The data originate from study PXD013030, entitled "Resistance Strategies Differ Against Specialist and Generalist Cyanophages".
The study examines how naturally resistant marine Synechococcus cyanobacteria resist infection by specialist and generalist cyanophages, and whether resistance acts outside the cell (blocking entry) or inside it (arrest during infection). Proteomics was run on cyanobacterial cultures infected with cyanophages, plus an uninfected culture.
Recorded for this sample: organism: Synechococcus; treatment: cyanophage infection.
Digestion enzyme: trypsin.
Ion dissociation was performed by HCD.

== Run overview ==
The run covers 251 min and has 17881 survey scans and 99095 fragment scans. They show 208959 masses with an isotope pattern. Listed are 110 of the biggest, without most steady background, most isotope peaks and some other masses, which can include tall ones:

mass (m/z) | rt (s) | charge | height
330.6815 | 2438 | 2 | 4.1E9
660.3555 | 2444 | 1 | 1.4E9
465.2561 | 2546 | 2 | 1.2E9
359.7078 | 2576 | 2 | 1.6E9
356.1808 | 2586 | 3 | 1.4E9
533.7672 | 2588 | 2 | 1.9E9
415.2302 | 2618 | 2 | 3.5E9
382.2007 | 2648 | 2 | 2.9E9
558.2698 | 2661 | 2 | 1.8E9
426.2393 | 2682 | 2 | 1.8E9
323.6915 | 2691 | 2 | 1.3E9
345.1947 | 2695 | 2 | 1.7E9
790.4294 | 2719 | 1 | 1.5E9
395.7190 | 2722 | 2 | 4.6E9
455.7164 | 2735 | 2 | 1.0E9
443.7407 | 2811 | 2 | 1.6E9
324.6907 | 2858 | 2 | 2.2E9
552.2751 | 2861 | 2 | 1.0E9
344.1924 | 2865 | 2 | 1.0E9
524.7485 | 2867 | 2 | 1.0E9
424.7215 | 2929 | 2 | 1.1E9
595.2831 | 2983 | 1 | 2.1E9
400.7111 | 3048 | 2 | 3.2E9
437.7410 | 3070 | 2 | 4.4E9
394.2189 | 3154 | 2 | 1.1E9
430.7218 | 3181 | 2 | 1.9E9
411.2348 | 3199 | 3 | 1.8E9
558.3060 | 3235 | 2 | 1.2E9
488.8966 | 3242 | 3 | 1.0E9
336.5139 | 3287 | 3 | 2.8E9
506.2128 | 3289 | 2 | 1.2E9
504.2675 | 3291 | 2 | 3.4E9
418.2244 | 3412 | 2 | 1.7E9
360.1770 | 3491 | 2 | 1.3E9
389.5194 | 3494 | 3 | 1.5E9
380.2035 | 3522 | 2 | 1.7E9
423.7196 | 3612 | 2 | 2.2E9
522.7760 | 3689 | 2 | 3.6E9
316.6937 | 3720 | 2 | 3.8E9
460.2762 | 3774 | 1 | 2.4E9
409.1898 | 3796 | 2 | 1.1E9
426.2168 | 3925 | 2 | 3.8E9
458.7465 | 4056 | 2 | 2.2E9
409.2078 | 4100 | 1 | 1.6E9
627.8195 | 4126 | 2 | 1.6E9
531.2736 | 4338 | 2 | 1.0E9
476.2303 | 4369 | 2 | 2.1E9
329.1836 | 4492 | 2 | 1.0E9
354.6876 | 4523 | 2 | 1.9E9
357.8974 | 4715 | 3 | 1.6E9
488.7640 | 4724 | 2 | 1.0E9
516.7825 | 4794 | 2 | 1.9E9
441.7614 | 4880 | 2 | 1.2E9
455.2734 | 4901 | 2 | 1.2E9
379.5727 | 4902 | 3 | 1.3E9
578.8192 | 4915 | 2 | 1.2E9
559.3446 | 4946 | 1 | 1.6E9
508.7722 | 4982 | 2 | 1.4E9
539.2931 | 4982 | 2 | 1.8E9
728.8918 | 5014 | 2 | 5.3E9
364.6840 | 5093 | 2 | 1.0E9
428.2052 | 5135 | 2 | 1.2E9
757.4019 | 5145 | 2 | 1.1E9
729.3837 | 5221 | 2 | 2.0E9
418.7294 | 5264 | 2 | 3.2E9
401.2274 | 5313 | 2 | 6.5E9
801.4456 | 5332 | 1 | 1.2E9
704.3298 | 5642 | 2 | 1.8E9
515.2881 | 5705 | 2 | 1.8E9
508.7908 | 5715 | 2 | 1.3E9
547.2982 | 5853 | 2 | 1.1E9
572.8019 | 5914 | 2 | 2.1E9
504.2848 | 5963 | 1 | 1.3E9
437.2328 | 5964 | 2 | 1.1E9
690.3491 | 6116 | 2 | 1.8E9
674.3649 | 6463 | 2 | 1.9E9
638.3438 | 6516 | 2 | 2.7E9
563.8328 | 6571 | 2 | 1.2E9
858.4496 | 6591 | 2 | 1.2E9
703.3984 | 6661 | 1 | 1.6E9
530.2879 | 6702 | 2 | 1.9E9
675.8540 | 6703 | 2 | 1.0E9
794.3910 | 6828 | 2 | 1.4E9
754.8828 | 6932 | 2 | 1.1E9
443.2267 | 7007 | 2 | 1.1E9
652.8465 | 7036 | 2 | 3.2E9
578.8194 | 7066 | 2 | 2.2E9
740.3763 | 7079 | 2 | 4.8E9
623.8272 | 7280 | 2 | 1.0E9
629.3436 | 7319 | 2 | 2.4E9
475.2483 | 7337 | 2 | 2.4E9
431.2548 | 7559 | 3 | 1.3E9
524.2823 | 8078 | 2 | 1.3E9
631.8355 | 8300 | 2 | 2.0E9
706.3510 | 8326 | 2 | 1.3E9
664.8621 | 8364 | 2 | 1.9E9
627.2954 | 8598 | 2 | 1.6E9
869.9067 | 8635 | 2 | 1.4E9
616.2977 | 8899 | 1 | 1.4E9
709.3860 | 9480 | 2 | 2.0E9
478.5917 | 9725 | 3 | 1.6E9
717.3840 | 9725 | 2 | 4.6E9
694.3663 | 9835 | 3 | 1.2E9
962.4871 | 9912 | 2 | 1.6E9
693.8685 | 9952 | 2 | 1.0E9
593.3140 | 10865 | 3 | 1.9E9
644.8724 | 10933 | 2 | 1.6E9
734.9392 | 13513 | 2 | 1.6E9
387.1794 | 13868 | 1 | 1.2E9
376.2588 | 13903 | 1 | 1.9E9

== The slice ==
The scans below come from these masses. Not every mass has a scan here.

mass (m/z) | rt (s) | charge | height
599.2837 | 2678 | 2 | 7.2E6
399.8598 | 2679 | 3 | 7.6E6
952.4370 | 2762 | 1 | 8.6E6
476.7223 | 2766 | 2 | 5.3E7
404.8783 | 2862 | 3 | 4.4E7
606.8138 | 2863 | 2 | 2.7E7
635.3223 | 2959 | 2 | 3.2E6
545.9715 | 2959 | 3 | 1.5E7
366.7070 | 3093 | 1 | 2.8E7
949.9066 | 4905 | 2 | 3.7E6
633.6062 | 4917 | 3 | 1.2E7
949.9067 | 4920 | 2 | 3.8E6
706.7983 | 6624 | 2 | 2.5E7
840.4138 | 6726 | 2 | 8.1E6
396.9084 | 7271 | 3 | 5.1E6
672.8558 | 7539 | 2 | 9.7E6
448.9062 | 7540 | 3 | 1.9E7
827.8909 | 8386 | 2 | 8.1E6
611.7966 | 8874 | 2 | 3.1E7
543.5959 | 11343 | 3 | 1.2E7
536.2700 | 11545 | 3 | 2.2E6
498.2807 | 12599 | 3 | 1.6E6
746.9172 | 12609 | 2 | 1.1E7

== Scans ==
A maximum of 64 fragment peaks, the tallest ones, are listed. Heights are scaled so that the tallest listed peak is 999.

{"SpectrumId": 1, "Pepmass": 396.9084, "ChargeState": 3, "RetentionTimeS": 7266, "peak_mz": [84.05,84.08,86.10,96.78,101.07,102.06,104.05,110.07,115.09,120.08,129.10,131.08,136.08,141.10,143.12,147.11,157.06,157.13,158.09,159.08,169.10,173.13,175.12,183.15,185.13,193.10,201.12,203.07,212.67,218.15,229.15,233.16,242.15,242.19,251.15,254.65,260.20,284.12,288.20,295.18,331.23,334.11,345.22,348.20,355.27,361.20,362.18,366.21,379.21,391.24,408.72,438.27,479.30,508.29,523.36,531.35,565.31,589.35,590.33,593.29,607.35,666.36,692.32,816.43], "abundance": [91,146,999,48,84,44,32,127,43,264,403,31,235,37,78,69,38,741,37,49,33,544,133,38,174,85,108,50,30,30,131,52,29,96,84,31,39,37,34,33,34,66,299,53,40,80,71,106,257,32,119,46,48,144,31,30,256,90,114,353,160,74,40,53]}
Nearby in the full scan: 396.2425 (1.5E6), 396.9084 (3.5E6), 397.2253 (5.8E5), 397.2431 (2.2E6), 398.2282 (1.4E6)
Match: LKIPATGYGIR
Est. probability: 0.99
Fragment assignments:
ion	m/z
imm(K-NH3)	84.08
imm(L/I)	86.10
imm(Y)	136.08
y1-NH3	158.09
y1	175.12
b4-NH3²⁺	218.15
b2	242.19
y4²⁺	254.65
y2	288.20
y3	345.22
b3	355.27
y8-H2O²⁺	408.72
y4	508.29
b5	523.36
y5	565.31
y6	666.36
y8-H2O	816.43

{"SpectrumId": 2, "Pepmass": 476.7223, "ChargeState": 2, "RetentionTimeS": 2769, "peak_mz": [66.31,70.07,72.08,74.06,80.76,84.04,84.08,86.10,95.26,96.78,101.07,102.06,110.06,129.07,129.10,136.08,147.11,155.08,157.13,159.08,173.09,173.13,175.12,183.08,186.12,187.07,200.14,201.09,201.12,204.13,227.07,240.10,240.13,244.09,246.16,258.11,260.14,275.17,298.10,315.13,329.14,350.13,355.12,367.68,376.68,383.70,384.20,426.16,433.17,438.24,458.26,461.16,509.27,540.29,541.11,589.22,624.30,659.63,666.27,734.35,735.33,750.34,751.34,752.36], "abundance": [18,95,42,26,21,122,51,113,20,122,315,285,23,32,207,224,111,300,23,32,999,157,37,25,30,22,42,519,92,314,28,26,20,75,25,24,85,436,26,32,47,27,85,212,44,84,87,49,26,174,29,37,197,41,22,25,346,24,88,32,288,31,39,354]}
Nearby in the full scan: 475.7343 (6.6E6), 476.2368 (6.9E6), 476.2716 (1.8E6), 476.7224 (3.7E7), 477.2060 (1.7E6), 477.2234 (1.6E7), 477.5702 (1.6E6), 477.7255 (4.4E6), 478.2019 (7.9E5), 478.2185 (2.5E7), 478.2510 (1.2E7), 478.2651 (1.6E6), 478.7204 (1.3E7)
Match: AEQDAYAGK
Est. probability: 0.99
Fragment assignments:
ion	m/z
imm(E-H2O)	84.04
imm(K-NH3)	84.08
imm(Q)	101.07
imm(E)	102.06
AG internal	129.07
y1-H2O	129.10
imm(Y)	136.08
y1	147.11
DA-CO internal	159.08
a2	173.09
b2-H2O	183.08
y2-H2O	186.12
DA internal	187.07
b2	201.09
y2	204.13
EQ-H2O internal	240.10
QD internal	244.09
EQ internal	258.11
y3	275.17
QDA internal	315.13
b3	329.14
DAY internal	350.13
y7-H2O²⁺	367.68
y7²⁺	376.68
b4-H2O	426.16
y4	438.24
y5	509.27
y6	624.30
y7-H2O	734.35
y7-NH3	735.33
y7	752.36

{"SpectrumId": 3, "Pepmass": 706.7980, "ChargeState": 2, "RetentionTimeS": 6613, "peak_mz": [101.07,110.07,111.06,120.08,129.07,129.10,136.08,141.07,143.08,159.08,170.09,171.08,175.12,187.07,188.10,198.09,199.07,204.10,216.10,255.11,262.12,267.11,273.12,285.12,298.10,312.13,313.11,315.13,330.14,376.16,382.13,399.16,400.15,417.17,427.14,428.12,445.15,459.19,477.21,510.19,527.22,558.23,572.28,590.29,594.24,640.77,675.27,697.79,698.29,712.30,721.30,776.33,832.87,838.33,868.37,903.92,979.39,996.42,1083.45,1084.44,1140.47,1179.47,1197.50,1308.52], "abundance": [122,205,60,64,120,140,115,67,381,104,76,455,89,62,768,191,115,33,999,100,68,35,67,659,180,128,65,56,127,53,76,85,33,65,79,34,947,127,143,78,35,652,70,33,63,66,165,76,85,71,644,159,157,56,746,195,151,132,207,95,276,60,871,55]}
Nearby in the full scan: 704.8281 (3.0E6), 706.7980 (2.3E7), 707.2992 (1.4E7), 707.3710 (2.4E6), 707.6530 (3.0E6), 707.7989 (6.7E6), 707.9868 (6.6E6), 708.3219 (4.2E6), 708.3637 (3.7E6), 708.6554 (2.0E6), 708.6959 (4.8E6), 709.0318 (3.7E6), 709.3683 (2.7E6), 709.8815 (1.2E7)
Match: NTGGSQFYIC[Carbamidomethyl]HE
Est. probability: 0.99
Fragment assignments:
ion	m/z
imm(Q)	101.07
imm(H)	110.07
imm(F)	120.08
imm(Y)	136.08
TG-H2O internal	141.07
TG internal	159.08
a2	188.10
b2-H2O	198.09
b2-NH3	199.07
b2	216.10
b3-H2O	255.11
y2-H2O	267.11
b3	273.12
y2	285.12
C[Carbamidomethyl]H internal	298.10
b4-H2O	312.13
b4-NH3	313.11
b4	330.14
b5-H2O	399.16
b5-NH3	400.15
b5	417.17
y3-H2O	427.14
y3	445.15
b6-H2O	527.22
y4	558.23
y11-H2O²⁺	640.77
b7-NH3	675.27
parent-H2O²⁺	697.79
parent-H2O²⁺ M+1	698.29
y5	721.30
b8-NH3	838.33
y6	868.37
y7-NH3	979.39
y7	996.42
y8	1083.45
y9	1140.47
y10	1197.50

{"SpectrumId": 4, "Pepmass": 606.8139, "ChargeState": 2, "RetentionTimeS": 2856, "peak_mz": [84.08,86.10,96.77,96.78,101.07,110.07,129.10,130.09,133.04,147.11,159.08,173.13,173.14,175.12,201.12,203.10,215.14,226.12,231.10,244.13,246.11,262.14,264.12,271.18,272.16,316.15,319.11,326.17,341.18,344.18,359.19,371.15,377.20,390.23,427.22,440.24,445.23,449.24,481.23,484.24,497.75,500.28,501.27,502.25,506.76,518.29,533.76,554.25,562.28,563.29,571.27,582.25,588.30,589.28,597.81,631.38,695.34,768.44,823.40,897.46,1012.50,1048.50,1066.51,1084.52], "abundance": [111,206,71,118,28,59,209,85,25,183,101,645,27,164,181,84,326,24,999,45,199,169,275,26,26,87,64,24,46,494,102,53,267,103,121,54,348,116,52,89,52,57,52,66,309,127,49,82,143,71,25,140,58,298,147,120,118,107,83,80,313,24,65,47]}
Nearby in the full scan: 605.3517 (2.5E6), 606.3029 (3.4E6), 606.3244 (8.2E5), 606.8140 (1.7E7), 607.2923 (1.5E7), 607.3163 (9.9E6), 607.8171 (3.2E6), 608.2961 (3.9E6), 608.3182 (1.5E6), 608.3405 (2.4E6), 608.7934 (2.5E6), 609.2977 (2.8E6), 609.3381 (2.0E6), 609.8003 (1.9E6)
Match: SIDEHIQKDK
Est. probability: 0.99
Fragment assignments:
ion	m/z
imm(K-NH3)	84.08
imm(L/I)	86.10
imm(Q)	101.07
imm(H)	110.07
y1-H2O	129.10
y1-NH3	130.09
y1	147.11
a2	173.13
b2	201.12
y2-H2O	244.13
y2	262.14
b3	316.15
y3	390.23
y7-H2O²⁺	440.24
y7²⁺	449.24
y8-H2O²⁺	497.75
y4-H2O	500.28
y4-NH3	501.27
y8²⁺	506.76
y4	518.29
b9²⁺	533.76
a5	554.25
y9²⁺	563.29
b5	582.25
parent-H2O²⁺	597.81
y5	631.38
b6	695.34
y6	768.44
b7	823.40
y8	1012.50
b9-H2O	1048.50
b9	1066.51

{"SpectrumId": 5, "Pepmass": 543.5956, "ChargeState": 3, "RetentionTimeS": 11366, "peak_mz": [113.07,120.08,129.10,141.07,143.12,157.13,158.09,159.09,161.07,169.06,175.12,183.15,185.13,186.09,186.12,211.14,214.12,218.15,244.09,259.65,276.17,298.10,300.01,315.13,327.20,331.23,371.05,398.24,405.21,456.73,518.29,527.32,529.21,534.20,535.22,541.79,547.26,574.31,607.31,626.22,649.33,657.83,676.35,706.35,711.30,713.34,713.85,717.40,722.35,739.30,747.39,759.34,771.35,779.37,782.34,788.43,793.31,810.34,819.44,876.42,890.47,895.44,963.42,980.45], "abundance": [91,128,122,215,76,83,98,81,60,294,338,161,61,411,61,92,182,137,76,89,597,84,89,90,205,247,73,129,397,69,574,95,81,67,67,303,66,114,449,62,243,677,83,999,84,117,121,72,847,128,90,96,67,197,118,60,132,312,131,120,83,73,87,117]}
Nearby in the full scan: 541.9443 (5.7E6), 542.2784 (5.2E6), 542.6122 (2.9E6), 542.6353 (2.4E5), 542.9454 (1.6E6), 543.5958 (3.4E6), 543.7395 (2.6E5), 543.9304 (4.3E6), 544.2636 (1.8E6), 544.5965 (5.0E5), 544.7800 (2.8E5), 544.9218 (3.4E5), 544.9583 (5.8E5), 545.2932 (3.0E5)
Match: no peptide assigned

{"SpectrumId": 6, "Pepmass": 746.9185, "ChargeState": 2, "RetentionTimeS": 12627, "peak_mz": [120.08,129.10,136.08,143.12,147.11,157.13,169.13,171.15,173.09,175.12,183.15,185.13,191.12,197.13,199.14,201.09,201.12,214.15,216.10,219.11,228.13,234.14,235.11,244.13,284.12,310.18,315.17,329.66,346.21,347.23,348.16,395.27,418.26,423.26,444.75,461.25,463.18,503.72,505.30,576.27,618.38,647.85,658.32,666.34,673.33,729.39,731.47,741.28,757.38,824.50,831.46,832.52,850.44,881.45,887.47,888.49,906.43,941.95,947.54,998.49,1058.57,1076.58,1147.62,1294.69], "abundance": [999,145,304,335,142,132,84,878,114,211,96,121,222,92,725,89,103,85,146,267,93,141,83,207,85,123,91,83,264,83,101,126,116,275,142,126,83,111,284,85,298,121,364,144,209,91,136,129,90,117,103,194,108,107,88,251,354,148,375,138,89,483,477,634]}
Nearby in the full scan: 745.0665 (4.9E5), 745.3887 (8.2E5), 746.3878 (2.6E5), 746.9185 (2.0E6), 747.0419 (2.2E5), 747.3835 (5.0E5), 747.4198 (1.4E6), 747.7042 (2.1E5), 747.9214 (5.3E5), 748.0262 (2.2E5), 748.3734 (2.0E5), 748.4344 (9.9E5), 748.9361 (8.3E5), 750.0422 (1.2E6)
Match: VVFAEDTILSALSK
Est. probability: 0.99
Fragment assignments:
ion	m/z
imm(F)	120.08
y1-H2O	129.10
y1	147.11
AL-CO internal	157.13
a2	171.15
AE-CO internal	173.09
AL internal	185.13
FA-CO internal	191.12
b2	199.14
AE internal	201.09
LS internal	201.12
FA internal	219.11
y2	234.14
b3	346.21
y3	347.23
FAE internal	348.16
y4	418.26
FAED internal	463.18
y5	505.30
y6	618.38
y12²⁺	647.85
y7	731.47
y9	947.54
y10-H2O	1058.57
y10	1076.58
y11	1147.62
y12	1294.69

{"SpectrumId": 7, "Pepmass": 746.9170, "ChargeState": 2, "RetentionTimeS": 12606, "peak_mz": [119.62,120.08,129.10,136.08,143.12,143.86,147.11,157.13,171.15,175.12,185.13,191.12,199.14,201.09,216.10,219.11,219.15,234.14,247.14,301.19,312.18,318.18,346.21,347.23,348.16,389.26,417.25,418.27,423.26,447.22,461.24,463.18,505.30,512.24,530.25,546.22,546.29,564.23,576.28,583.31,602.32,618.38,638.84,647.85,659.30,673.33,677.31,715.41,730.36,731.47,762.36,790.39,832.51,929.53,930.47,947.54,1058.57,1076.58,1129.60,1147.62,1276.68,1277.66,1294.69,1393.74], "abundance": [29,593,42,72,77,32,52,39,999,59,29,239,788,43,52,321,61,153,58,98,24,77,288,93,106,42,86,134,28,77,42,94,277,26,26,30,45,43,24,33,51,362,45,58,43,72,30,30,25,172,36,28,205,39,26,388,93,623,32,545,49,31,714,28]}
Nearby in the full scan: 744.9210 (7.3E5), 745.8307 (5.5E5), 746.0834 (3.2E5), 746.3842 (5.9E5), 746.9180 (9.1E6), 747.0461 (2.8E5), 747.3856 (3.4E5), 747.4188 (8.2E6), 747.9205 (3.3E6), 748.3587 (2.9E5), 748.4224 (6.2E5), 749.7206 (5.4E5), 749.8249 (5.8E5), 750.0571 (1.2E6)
The same precursor as scan 6 and at about the same time. The peaks in common include scan 6's y5, y6, y7, y9, y10, y11, y12 and y12²⁺.
Match: VVFAEDTILSALSK
Est. probability: 0.99
Fragment assignments:
ion	m/z
imm(F)	120.08
y1-H2O	129.10
y1	147.11
AL-CO internal	157.13
a2	171.15
AL internal	185.13
FA-CO internal	191.12
b2	199.14
AE internal	201.09
FA internal	219.11
VF-CO internal	219.15
y2	234.14
VF internal	247.14
VFA internal	318.18
b3	346.21
y3	347.23
FAE internal	348.16
a4	389.26
b4	417.25
y4	418.27
VFAE internal	447.22
FAED internal	463.18
y5	505.30
b5	546.29
y6	618.38
y12-H2O²⁺	638.84
y12²⁺	647.85
y7	731.47
b7	762.36
y8	832.51
y9-H2O	929.53
y9	947.54
y10-H2O	1058.57
y10	1076.58
y11	1147.62
y12-H2O	1276.68
y12-NH3	1277.66
y12	1294.69

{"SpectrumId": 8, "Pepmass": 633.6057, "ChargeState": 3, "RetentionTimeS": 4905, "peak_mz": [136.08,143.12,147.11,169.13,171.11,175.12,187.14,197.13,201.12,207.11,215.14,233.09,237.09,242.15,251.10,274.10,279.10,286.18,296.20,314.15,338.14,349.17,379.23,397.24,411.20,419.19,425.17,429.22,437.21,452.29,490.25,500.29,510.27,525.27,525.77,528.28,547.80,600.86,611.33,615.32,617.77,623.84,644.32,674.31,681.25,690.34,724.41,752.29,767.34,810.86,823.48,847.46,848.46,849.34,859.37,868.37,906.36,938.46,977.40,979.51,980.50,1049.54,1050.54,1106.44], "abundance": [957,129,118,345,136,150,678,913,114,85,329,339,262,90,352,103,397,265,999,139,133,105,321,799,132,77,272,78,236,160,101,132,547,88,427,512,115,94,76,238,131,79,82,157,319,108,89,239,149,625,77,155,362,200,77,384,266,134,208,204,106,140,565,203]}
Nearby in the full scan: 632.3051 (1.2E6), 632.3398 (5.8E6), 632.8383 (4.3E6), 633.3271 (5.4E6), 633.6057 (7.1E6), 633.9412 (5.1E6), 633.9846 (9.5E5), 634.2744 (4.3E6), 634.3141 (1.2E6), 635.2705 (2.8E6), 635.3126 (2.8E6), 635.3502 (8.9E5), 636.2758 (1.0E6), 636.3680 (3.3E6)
Match: YDSGELKEAGPAGC[Carbamidomethyl]DSDK
Est. probability: 0.99
Fragment assignments:
ion	m/z
imm(Y)	136.08
y1	147.11
a2	251.10
SGE internal	274.10
b2	279.10
a3	338.14
y3	349.17
y8²⁺	425.17
y12²⁺	617.77
y13²⁺	674.31
y6	681.25
y7	752.29
y15²⁺	767.34
y16²⁺	810.86
y8	849.34
y17-H2O²⁺	859.37
y17²⁺	868.37
y9	906.36
y10	977.40
y11	1106.44

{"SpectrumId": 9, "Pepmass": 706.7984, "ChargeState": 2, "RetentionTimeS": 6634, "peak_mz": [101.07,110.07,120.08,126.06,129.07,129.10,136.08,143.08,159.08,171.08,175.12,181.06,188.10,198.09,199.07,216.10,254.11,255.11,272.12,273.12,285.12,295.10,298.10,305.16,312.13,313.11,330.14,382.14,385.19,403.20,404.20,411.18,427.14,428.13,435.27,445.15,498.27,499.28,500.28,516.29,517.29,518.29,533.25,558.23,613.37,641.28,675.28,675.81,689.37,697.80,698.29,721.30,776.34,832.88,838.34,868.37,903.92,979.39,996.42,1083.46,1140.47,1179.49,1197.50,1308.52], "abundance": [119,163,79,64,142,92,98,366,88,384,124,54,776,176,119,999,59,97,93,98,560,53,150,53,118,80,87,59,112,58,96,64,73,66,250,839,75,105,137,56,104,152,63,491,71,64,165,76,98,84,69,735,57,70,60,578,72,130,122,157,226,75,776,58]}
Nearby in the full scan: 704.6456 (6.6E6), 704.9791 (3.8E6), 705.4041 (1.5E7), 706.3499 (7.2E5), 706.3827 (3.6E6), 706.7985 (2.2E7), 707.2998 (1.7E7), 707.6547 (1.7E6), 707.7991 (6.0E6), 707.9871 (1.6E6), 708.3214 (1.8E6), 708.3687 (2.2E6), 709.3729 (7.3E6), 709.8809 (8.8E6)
Same precursor as scan 3 and at about the same time. Recurring here: that scan's y3, y4, y5, y6, y7, y8, y9 and y10.
Match: NTGGSQFYIC[Carbamidomethyl]HE
Est. probability: 0.99
Fragment assignments:
ion	m/z
imm(Q)	101.07
imm(H)	110.07
imm(F)	120.08
imm(Y)	136.08
TG internal	159.08
a2	188.10
b2-H2O	198.09
b2-NH3	199.07
b2	216.10
b3-H2O	255.11
b3	273.12
y2	285.12
C[Carbamidomethyl]H internal	298.10
b4-H2O	312.13
b4-NH3	313.11
b4	330.14
IC[Carbamidomethyl]H internal	411.18
y3-H2O	427.14
y3	445.15
y4	558.23
b7-NH3	675.28
parent-NH3²⁺	698.29
y5	721.30
b8-NH3	838.34
y6	868.37
y7-NH3	979.39
y7	996.42
y8	1083.46
y9	1140.47
y10-H2O	1179.49
y10	1197.50

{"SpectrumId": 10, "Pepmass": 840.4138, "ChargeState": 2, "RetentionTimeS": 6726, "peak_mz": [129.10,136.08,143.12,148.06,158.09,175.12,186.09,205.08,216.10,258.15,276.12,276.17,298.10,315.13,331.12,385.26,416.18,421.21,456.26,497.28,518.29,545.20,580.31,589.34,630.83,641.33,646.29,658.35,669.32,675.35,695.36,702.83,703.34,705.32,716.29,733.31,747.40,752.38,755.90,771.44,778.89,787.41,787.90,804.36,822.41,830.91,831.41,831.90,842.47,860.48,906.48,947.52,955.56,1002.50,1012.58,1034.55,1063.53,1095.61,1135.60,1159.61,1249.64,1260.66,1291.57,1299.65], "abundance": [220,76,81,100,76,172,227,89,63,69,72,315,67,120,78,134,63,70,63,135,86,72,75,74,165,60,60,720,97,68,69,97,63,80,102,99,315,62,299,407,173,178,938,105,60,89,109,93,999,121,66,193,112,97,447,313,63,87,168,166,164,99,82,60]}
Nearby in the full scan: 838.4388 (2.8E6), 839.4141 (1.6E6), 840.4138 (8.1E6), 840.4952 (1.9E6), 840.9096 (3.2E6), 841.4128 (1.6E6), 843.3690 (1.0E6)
Match: ANETM[Oxidation]GIALGM[Carbamidomethyl]IETR
Est. probability: 0.35
Fragment assignments:
ion	m/z
a2	158.09
y1	175.12
b2	186.09
y2	276.17
b3-NH3	298.10
b3	315.13
b4	416.18
y4	518.29
b5-H2O	545.20
b7-CH4SO	669.32
a7	705.32
b7-NH3	716.29
b7	733.31
b8	804.36
parent-H2O²⁺	831.41
parent-NH3²⁺	831.90

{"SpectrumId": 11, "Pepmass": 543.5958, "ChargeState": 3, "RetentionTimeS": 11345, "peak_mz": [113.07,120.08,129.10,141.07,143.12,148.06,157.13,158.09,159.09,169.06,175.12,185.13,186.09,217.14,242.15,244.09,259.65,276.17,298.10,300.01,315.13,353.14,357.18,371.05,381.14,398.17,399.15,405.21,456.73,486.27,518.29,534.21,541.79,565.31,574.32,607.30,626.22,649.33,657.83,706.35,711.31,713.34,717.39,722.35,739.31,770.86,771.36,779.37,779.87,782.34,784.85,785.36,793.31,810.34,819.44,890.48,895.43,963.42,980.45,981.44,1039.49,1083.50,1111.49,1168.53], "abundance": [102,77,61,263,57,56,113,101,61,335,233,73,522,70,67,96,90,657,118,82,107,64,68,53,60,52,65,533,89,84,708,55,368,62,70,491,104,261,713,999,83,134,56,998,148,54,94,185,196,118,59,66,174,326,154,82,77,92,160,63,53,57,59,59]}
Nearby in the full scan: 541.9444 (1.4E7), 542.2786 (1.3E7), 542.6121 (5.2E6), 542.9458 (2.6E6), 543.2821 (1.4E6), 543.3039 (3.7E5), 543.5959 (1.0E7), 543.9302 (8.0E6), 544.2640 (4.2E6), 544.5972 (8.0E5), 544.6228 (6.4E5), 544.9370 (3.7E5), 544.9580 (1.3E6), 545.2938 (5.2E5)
Match: no reliable match

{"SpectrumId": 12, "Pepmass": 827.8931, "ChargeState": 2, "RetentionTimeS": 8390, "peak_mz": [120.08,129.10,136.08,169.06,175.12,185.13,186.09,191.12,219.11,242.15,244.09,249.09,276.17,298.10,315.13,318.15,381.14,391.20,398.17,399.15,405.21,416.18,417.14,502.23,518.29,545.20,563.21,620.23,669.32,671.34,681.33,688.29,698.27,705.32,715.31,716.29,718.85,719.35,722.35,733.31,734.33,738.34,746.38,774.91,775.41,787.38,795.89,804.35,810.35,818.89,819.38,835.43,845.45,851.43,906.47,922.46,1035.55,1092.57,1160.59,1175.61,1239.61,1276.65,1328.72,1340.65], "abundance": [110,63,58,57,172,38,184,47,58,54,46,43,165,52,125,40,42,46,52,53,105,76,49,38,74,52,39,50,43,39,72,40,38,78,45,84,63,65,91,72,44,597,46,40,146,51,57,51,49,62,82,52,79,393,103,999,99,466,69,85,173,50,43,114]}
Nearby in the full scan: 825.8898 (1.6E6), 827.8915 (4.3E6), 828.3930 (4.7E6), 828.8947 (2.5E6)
Match: ANETM[Oxidation]GIALGM[Dioxidation]IETR
Est. probability: 0.90
Fragment assignments:
ion	m/z
b2-NH3	169.06
y1	175.12
IA internal	185.13
b2	186.09
GIA internal	242.15
NE internal	244.09
TM[Oxidation] internal	249.09
y2	276.17
b3-NH3	298.10
b3	315.13
M[Oxidation]GI internal	318.15
b4-H2O	398.17
b4-NH3	399.15
y3	405.21
b4	416.18
y4	518.29
b5-H2O	545.20
b5	563.21
b7-CH4SO	669.32
y5	681.33
a7	705.32
b7-H2O	715.31
b7-NH3	716.29
b7	733.31
y6	738.34
parent-CH4SO²⁺	795.89
b8	804.35
parent-H2O²⁺	818.89
parent-NH3²⁺	819.38
y7	851.43
y8	922.46
y9	1035.55
y10	1092.57
y11-CH4SO	1175.61
y11	1239.61
y12-CH4SO	1276.65
y12	1340.65

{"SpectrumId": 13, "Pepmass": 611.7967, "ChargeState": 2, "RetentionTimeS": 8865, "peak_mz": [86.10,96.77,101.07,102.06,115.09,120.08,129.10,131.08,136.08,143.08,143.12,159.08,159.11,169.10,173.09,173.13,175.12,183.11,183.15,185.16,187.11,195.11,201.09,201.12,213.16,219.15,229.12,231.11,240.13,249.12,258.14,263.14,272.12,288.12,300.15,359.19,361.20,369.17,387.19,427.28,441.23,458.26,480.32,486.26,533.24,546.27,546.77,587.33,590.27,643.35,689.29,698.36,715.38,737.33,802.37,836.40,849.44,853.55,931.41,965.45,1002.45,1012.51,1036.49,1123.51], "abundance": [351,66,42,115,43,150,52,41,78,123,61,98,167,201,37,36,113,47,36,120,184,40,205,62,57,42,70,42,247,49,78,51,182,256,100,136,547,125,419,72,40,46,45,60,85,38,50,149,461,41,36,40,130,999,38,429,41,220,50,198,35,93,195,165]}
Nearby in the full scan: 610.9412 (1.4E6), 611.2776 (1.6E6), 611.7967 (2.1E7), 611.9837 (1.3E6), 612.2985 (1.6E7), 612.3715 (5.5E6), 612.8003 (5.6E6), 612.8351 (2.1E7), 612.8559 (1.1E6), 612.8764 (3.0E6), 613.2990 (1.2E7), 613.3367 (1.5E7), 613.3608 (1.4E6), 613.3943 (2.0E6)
Match: VSAEVFGGDWR
Est. probability: 0.99
Fragment assignments:
ion	m/z
imm(E)	102.06
imm(F)	120.08
SA-CO internal	131.08
SA internal	159.08
a2	159.11
b2-H2O	169.10
AE-CO internal	173.09
y1	175.12
b2	187.11
AE internal	201.09
EV-CO internal	201.12
EV internal	229.12
b3-H2O	240.13
b3	258.14
SAE internal	288.12
AEV internal	300.15
a4	359.19
y2	361.20
y6²⁺	369.17
b4	387.19
a5	458.26
b5	486.26
y4	533.24
y5	590.27
y6	737.33
y7	836.40
y8	965.45
y9	1036.49
y10	1123.51

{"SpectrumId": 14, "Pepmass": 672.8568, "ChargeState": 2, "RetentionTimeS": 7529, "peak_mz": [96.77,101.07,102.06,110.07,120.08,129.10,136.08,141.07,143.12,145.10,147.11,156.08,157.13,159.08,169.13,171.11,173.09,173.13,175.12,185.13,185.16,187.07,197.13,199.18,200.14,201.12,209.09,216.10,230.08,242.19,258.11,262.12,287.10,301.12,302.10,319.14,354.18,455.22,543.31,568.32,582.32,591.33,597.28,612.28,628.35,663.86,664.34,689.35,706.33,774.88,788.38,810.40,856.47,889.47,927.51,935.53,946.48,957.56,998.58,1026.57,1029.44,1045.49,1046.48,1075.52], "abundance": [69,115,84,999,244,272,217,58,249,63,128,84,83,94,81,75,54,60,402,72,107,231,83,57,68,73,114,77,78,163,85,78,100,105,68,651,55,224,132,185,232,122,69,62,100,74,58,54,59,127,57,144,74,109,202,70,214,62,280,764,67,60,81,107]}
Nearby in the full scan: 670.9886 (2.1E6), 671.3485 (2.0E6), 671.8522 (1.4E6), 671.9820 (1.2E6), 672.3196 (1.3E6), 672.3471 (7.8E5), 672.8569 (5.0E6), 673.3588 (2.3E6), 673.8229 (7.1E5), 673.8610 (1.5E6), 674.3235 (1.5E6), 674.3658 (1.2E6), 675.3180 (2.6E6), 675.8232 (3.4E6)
Match: GGFIERPVAVHY
Est. probability: 0.65
Fragment assignments:
ion	m/z
imm(E)	102.06
imm(H)	110.07
imm(F)	120.08
imm(Y)	136.08
b3	262.12
y2	319.14
b11²⁺	582.32
parent-NH3²⁺	664.34
b8	856.47
b9	927.51
a10	998.58
b10	1026.57

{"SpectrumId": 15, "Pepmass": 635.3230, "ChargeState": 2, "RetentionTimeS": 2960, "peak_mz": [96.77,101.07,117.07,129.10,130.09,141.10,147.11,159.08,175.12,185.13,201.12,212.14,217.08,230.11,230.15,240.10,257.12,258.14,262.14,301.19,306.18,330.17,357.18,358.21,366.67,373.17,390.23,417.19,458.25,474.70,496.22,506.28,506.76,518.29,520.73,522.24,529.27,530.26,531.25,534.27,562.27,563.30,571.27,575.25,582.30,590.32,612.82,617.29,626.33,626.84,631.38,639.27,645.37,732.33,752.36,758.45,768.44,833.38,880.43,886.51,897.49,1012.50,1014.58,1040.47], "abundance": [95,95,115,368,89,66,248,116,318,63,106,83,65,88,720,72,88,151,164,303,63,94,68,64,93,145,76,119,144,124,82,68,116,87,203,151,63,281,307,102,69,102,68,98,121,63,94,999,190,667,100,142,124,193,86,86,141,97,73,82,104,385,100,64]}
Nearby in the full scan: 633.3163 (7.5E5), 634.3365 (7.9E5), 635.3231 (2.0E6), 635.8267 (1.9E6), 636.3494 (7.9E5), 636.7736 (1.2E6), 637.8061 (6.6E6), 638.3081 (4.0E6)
Against scan 4, this peptide measures about 57.02 Da heavier. The peaks in common include that scan's y2, y3, y4, y5, y6, y8, y8²⁺ and y9²⁺. Shifted by that mass: scan 4's b2 to 258.14, b3 to 373.17, b5 to 639.27, b6 to 752.36, b7 to 880.43.
Match: [Carbamidomethyl]-SIDEHIQKDK
Est. probability: 0.80
Fragment assignments:
ion	m/z
imm(Q)	101.07
a1	117.07
y1-H2O	129.10
y1-NH3	130.09
y1	147.11
a2	230.15
b2	258.14
y2	262.14
b3	373.17
y3	390.23
y8²⁺	506.76
y4	518.29
b9²⁺	562.27
y9²⁺	563.30
parent-H2O²⁺	626.33
y5	631.38
b5	639.27
b6	752.36
y6	768.44
b7	880.43
y7	897.49
y8	1012.50

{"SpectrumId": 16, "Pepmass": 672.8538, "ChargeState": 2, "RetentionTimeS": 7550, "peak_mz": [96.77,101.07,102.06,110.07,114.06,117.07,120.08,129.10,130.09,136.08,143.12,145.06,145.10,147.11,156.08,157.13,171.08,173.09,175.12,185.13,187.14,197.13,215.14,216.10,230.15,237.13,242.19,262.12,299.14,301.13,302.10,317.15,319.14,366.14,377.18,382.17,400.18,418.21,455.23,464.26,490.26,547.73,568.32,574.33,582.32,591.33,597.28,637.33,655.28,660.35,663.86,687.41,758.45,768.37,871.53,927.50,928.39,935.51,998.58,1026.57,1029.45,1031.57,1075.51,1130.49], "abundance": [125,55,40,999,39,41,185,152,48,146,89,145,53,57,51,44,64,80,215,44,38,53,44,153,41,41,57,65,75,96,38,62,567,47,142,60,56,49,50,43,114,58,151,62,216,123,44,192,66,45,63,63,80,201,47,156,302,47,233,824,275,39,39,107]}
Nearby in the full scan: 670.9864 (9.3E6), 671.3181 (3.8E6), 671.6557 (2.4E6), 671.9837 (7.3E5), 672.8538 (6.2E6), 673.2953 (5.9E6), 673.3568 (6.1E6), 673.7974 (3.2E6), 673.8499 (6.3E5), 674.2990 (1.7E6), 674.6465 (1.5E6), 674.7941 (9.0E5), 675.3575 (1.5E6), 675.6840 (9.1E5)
Match: GGFIERPVAVHY
Est. probability: 0.50
Fragment assignments:
ion	m/z
imm(E)	102.06
imm(H)	110.07
imm(F)	120.08
imm(Y)	136.08
PV internal	197.13
VH internal	237.13
b3	262.12
y2-H2O	301.13
y2	319.14
y3	418.21
b9²⁺	464.26
b11²⁺	582.32
b6	660.35
parent-H2O²⁺	663.86
b9	927.50
a10	998.58
b10	1026.57

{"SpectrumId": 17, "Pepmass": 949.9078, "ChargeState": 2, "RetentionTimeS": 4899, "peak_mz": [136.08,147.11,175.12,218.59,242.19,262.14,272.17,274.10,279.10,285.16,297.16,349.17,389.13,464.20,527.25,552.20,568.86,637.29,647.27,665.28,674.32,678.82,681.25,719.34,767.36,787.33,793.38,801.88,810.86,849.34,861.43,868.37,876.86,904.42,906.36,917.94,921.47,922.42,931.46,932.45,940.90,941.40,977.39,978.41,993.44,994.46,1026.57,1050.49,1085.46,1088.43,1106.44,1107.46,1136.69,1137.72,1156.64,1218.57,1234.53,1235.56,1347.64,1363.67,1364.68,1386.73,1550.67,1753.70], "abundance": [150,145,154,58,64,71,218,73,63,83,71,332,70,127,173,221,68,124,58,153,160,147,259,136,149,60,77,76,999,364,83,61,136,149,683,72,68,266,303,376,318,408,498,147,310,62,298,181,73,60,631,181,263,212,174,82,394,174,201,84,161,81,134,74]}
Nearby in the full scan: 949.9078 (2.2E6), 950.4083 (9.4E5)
The same neutral mass as scan 8, at another charge and at about the same time. The peaks in common include scan 8's y8, y9, y10, y11, y13²⁺, y15²⁺, y16²⁺ and y17²⁺.
Match: YDSGELKEAGPAGC[Carbamidomethyl]DSDK
Est. probability: 0.99
Fragment assignments:
ion	m/z
imm(Y)	136.08
y1	147.11
LK internal	242.19
y2	262.14
SGE internal	274.10
b2	279.10
AGPA internal	297.16
y3	349.17
DSGE internal	389.13
y4	464.20
b5	552.20
a6	637.29
b6-H2O	647.27
b6	665.28
y13²⁺	674.32
y6	681.25
y15²⁺	767.36
b7	793.38
y16²⁺	810.86
y8	849.34
y17²⁺	868.37
b17²⁺	876.86
b8-H2O	904.42
y9	906.36
b8	922.42
parent-H2O²⁺	940.90
parent-NH3²⁺	941.40
y10	977.39
b9	993.44
b10	1050.49
y11-H2O	1088.43
y11	1106.44
b12	1218.57
y12	1234.53
y13	1347.64

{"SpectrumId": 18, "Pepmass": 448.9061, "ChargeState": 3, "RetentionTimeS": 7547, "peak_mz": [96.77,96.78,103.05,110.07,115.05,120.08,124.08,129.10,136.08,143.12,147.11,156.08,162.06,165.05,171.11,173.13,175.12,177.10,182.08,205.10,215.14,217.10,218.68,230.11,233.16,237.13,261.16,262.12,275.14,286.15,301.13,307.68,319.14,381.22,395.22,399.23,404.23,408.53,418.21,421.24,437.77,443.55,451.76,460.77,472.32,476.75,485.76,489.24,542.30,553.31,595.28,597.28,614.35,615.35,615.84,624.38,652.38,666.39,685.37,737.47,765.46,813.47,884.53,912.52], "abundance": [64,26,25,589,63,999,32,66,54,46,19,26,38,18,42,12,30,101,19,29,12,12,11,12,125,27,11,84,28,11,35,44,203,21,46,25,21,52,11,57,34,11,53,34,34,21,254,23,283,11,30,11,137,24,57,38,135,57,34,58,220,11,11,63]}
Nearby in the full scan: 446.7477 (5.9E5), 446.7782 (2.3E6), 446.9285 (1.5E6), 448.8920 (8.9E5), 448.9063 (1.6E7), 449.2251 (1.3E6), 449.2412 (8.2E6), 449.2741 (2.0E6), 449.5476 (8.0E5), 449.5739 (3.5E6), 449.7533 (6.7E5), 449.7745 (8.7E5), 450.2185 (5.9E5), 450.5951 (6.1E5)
Match: GGFIERPVAVHY
Est. probability: 0.99
Fragment assignments:
ion	m/z
imm(H)	110.07
b2	115.05
imm(F)	120.08
imm(Y)	136.08
VA-CO internal	143.12
VA internal	171.11
GF-CO internal	177.10
y1	182.08
GF internal	205.10
FI-CO internal	233.16
VH internal	237.13
FI internal	261.16
b3	262.12
ER internal	286.15
y2-H2O	301.13
y2	319.14
IER-H2O internal	381.22
IER internal	399.23
y3	418.21
y7²⁺	421.24
y8-H2O²⁺	476.75
y8²⁺	485.76
y4	489.24
y9²⁺	542.30
y10²⁺	615.84
y6	685.37

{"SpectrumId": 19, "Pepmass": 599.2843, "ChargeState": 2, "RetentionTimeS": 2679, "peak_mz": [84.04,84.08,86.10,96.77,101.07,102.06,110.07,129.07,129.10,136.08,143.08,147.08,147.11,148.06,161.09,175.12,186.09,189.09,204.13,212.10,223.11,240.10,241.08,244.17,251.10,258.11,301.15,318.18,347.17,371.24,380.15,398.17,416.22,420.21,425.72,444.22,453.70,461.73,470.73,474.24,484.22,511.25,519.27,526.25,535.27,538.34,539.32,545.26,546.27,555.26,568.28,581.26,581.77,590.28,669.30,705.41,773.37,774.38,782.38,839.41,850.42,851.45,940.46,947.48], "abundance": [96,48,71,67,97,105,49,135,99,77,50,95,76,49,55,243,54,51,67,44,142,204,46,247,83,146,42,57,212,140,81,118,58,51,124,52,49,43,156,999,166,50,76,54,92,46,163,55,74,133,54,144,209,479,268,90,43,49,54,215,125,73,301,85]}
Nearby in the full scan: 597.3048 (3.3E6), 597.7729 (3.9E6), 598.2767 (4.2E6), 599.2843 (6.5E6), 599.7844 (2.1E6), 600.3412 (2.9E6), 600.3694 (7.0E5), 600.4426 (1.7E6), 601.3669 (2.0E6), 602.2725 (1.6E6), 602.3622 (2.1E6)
Match: EQTGLNAHGDR
Est. probability: 0.99
Fragment assignments:
ion	m/z
imm(E-H2O)	84.04
imm(L/I)	86.10
imm(Q)	101.07
a1	102.06
imm(H)	110.07
y1	175.12
NA internal	186.09
b2-H2O	240.10
b2-NH3	241.08
b2	258.11
y3	347.17
b4-H2O	398.17
y8²⁺	420.21
y9-H2O²⁺	461.73
y9²⁺	470.73
y4	484.22
b5-H2O	511.25
y10-NH3²⁺	526.25
y5	555.26
parent-H2O²⁺	590.28
y6	669.30
y8	839.41
y9	940.46

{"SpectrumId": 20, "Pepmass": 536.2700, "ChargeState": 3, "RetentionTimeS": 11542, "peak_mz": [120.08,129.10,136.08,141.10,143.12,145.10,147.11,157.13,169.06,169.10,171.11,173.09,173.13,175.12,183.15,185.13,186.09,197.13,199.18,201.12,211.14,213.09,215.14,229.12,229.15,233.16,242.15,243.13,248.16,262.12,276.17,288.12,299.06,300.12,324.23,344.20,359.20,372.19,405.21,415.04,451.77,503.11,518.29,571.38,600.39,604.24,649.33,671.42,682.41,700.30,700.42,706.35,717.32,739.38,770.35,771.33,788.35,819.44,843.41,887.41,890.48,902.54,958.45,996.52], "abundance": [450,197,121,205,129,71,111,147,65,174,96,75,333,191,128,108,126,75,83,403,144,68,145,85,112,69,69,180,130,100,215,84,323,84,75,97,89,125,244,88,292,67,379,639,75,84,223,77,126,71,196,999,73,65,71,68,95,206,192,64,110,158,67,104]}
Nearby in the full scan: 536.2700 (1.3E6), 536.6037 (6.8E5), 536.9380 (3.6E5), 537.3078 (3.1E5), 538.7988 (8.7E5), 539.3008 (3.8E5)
Against scan 12, this peptide measures about 47.98 Da lighter. The peaks in common include scan 12's b2, y1, y2, y3 and y4.
Match: ANETMGIALGMIETR
Est. probability: 0.99
Fragment assignments:
ion	m/z
b2-NH3	169.06
y1	175.12
b2	186.09
GIA internal	242.15
y2	276.17
y3	405.21
y4	518.29
b6	604.24
y5	649.33
b7-NH3	700.30
y6	706.35
b7	717.32
b8-H2O	770.35
b8-NH3	771.33
b8	788.35
y7	819.44
y8	890.48

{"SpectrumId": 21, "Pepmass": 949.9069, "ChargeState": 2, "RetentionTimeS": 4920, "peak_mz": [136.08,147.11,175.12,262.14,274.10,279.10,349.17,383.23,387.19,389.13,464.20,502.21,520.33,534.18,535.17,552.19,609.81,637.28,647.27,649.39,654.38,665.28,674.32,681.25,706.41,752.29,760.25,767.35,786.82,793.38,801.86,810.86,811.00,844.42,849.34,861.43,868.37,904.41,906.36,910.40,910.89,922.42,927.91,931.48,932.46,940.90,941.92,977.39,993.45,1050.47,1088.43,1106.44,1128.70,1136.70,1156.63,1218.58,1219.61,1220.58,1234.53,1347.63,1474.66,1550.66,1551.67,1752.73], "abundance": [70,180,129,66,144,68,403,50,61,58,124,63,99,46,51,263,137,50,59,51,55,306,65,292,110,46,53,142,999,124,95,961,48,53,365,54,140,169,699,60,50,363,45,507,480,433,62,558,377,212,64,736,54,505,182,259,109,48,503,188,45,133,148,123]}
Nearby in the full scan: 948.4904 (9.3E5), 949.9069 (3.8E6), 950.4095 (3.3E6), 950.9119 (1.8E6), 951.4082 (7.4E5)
The same precursor as scan 17 and at about the same time. The peaks in common include that scan's y10, y11, y12, y13, y13²⁺, y15²⁺, y16²⁺ and y17²⁺.
Match: YDSGELKEAGPAGC[Carbamidomethyl]DSDK
Est. probability: 0.99
Fragment assignments:
ion	m/z
imm(Y)	136.08
y1	147.11
y2	262.14
SGE internal	274.10
b2	279.10
y3	349.17
SGEL internal	387.19
DSGE internal	389.13
y4	464.20
b5-H2O	534.18
b5	552.19
a6	637.28
b6-H2O	647.27
b6	665.28
y13²⁺	674.32
y6	681.25
y7	752.29
y15²⁺	767.35
b7	793.38
y16-H2O²⁺	801.86
y16²⁺	810.86
y8	849.34
y17²⁺	868.37
b8-H2O	904.41
y9	906.36
b8	922.42
parent-H2O²⁺	940.90
y10	977.39
b9	993.45
b10	1050.47
y11-H2O	1088.43
y11	1106.44
b12	1218.58
y12	1234.53
y13	1347.63
b15	1550.66
b15 M+1	1551.67
b17	1752.73

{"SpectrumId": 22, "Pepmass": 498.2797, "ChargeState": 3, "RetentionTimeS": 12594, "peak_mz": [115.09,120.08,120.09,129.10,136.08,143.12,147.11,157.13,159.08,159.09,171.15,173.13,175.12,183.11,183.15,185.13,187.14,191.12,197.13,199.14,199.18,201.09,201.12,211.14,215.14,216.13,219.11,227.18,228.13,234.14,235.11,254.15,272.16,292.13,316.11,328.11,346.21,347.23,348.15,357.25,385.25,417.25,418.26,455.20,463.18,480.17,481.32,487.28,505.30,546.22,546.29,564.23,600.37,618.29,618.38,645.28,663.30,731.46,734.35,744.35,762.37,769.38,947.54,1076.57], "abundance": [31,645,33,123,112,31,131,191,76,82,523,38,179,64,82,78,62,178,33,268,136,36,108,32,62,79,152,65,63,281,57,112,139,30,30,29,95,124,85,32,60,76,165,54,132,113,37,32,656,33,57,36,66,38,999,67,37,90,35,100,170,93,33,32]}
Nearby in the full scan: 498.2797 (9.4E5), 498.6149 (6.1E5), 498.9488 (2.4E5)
Same neutral mass as scan 7, at another charge and at about the same time. Recurring here: that scan's y1, y2, y3, y4, y5, y6, y7 and y9.
Match: VVFAEDTILSALSK
Est. probability: 0.99
Fragment assignments:
ion	m/z
imm(F)	120.08
y1-H2O	129.10
y1	147.11
AL-CO internal	157.13
SA internal	159.08
a2	171.15
AL internal	185.13
TI-CO internal	187.14
FA-CO internal	191.12
TI-H2O internal	197.13
b2	199.14
IL-CO internal	199.18
AE internal	201.09
y4-NH3²⁺	201.12
TI internal	215.14
y2-H2O	216.13
FA internal	219.11
IL internal	227.18
y2	234.14
LSA-H2O internal	254.15
LSA internal	272.16
AED internal	316.11
b3	346.21
y3	347.23
FAE internal	348.15
ILSA internal	385.25
b4	417.25
y4	418.26
FAED internal	463.18
y5-H2O	487.28
y5	505.30
b5	546.29
y6-H2O	600.37
y6	618.38
y7	731.46
b7-H2O	744.35
b7	762.37
y9	947.54

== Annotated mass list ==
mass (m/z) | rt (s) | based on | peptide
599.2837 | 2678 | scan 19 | EQTGLNAHGDR
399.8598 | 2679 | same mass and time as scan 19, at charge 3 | EQTGLNAHGDR
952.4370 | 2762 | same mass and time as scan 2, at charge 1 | AEQDAYAGK
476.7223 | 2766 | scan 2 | AEQDAYAGK
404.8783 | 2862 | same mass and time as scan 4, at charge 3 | SIDEHIQKDK
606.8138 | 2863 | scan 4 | SIDEHIQKDK
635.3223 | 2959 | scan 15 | [Carbamidomethyl]-SIDEHIQKDK (uncertain)
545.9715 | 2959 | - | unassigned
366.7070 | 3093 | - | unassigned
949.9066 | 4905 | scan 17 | YDSGELKEAGPAGC[Carbamidomethyl]DSDK
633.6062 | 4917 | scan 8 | YDSGELKEAGPAGC[Carbamidomethyl]DSDK
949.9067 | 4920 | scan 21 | YDSGELKEAGPAGC[Carbamidomethyl]DSDK
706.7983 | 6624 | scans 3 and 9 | NTGGSQFYIC[Carbamidomethyl]HE
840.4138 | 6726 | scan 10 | ANETM[Oxidation]GIALGM[Carbamidomethyl]IETR (only a guess)
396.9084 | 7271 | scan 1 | LKIPATGYGIR
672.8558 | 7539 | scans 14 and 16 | GGFIERPVAVHY (uncertain)
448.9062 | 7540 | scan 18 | GGFIERPVAVHY
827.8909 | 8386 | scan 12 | ANETM[Oxidation]GIALGM[Dioxidation]IETR
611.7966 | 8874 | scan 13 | VSAEVFGGDWR
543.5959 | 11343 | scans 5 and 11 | unassigned
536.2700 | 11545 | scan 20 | ANETMGIALGMIETR
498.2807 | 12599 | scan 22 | VVFAEDTILSALSK
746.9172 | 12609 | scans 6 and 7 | VVFAEDTILSALSK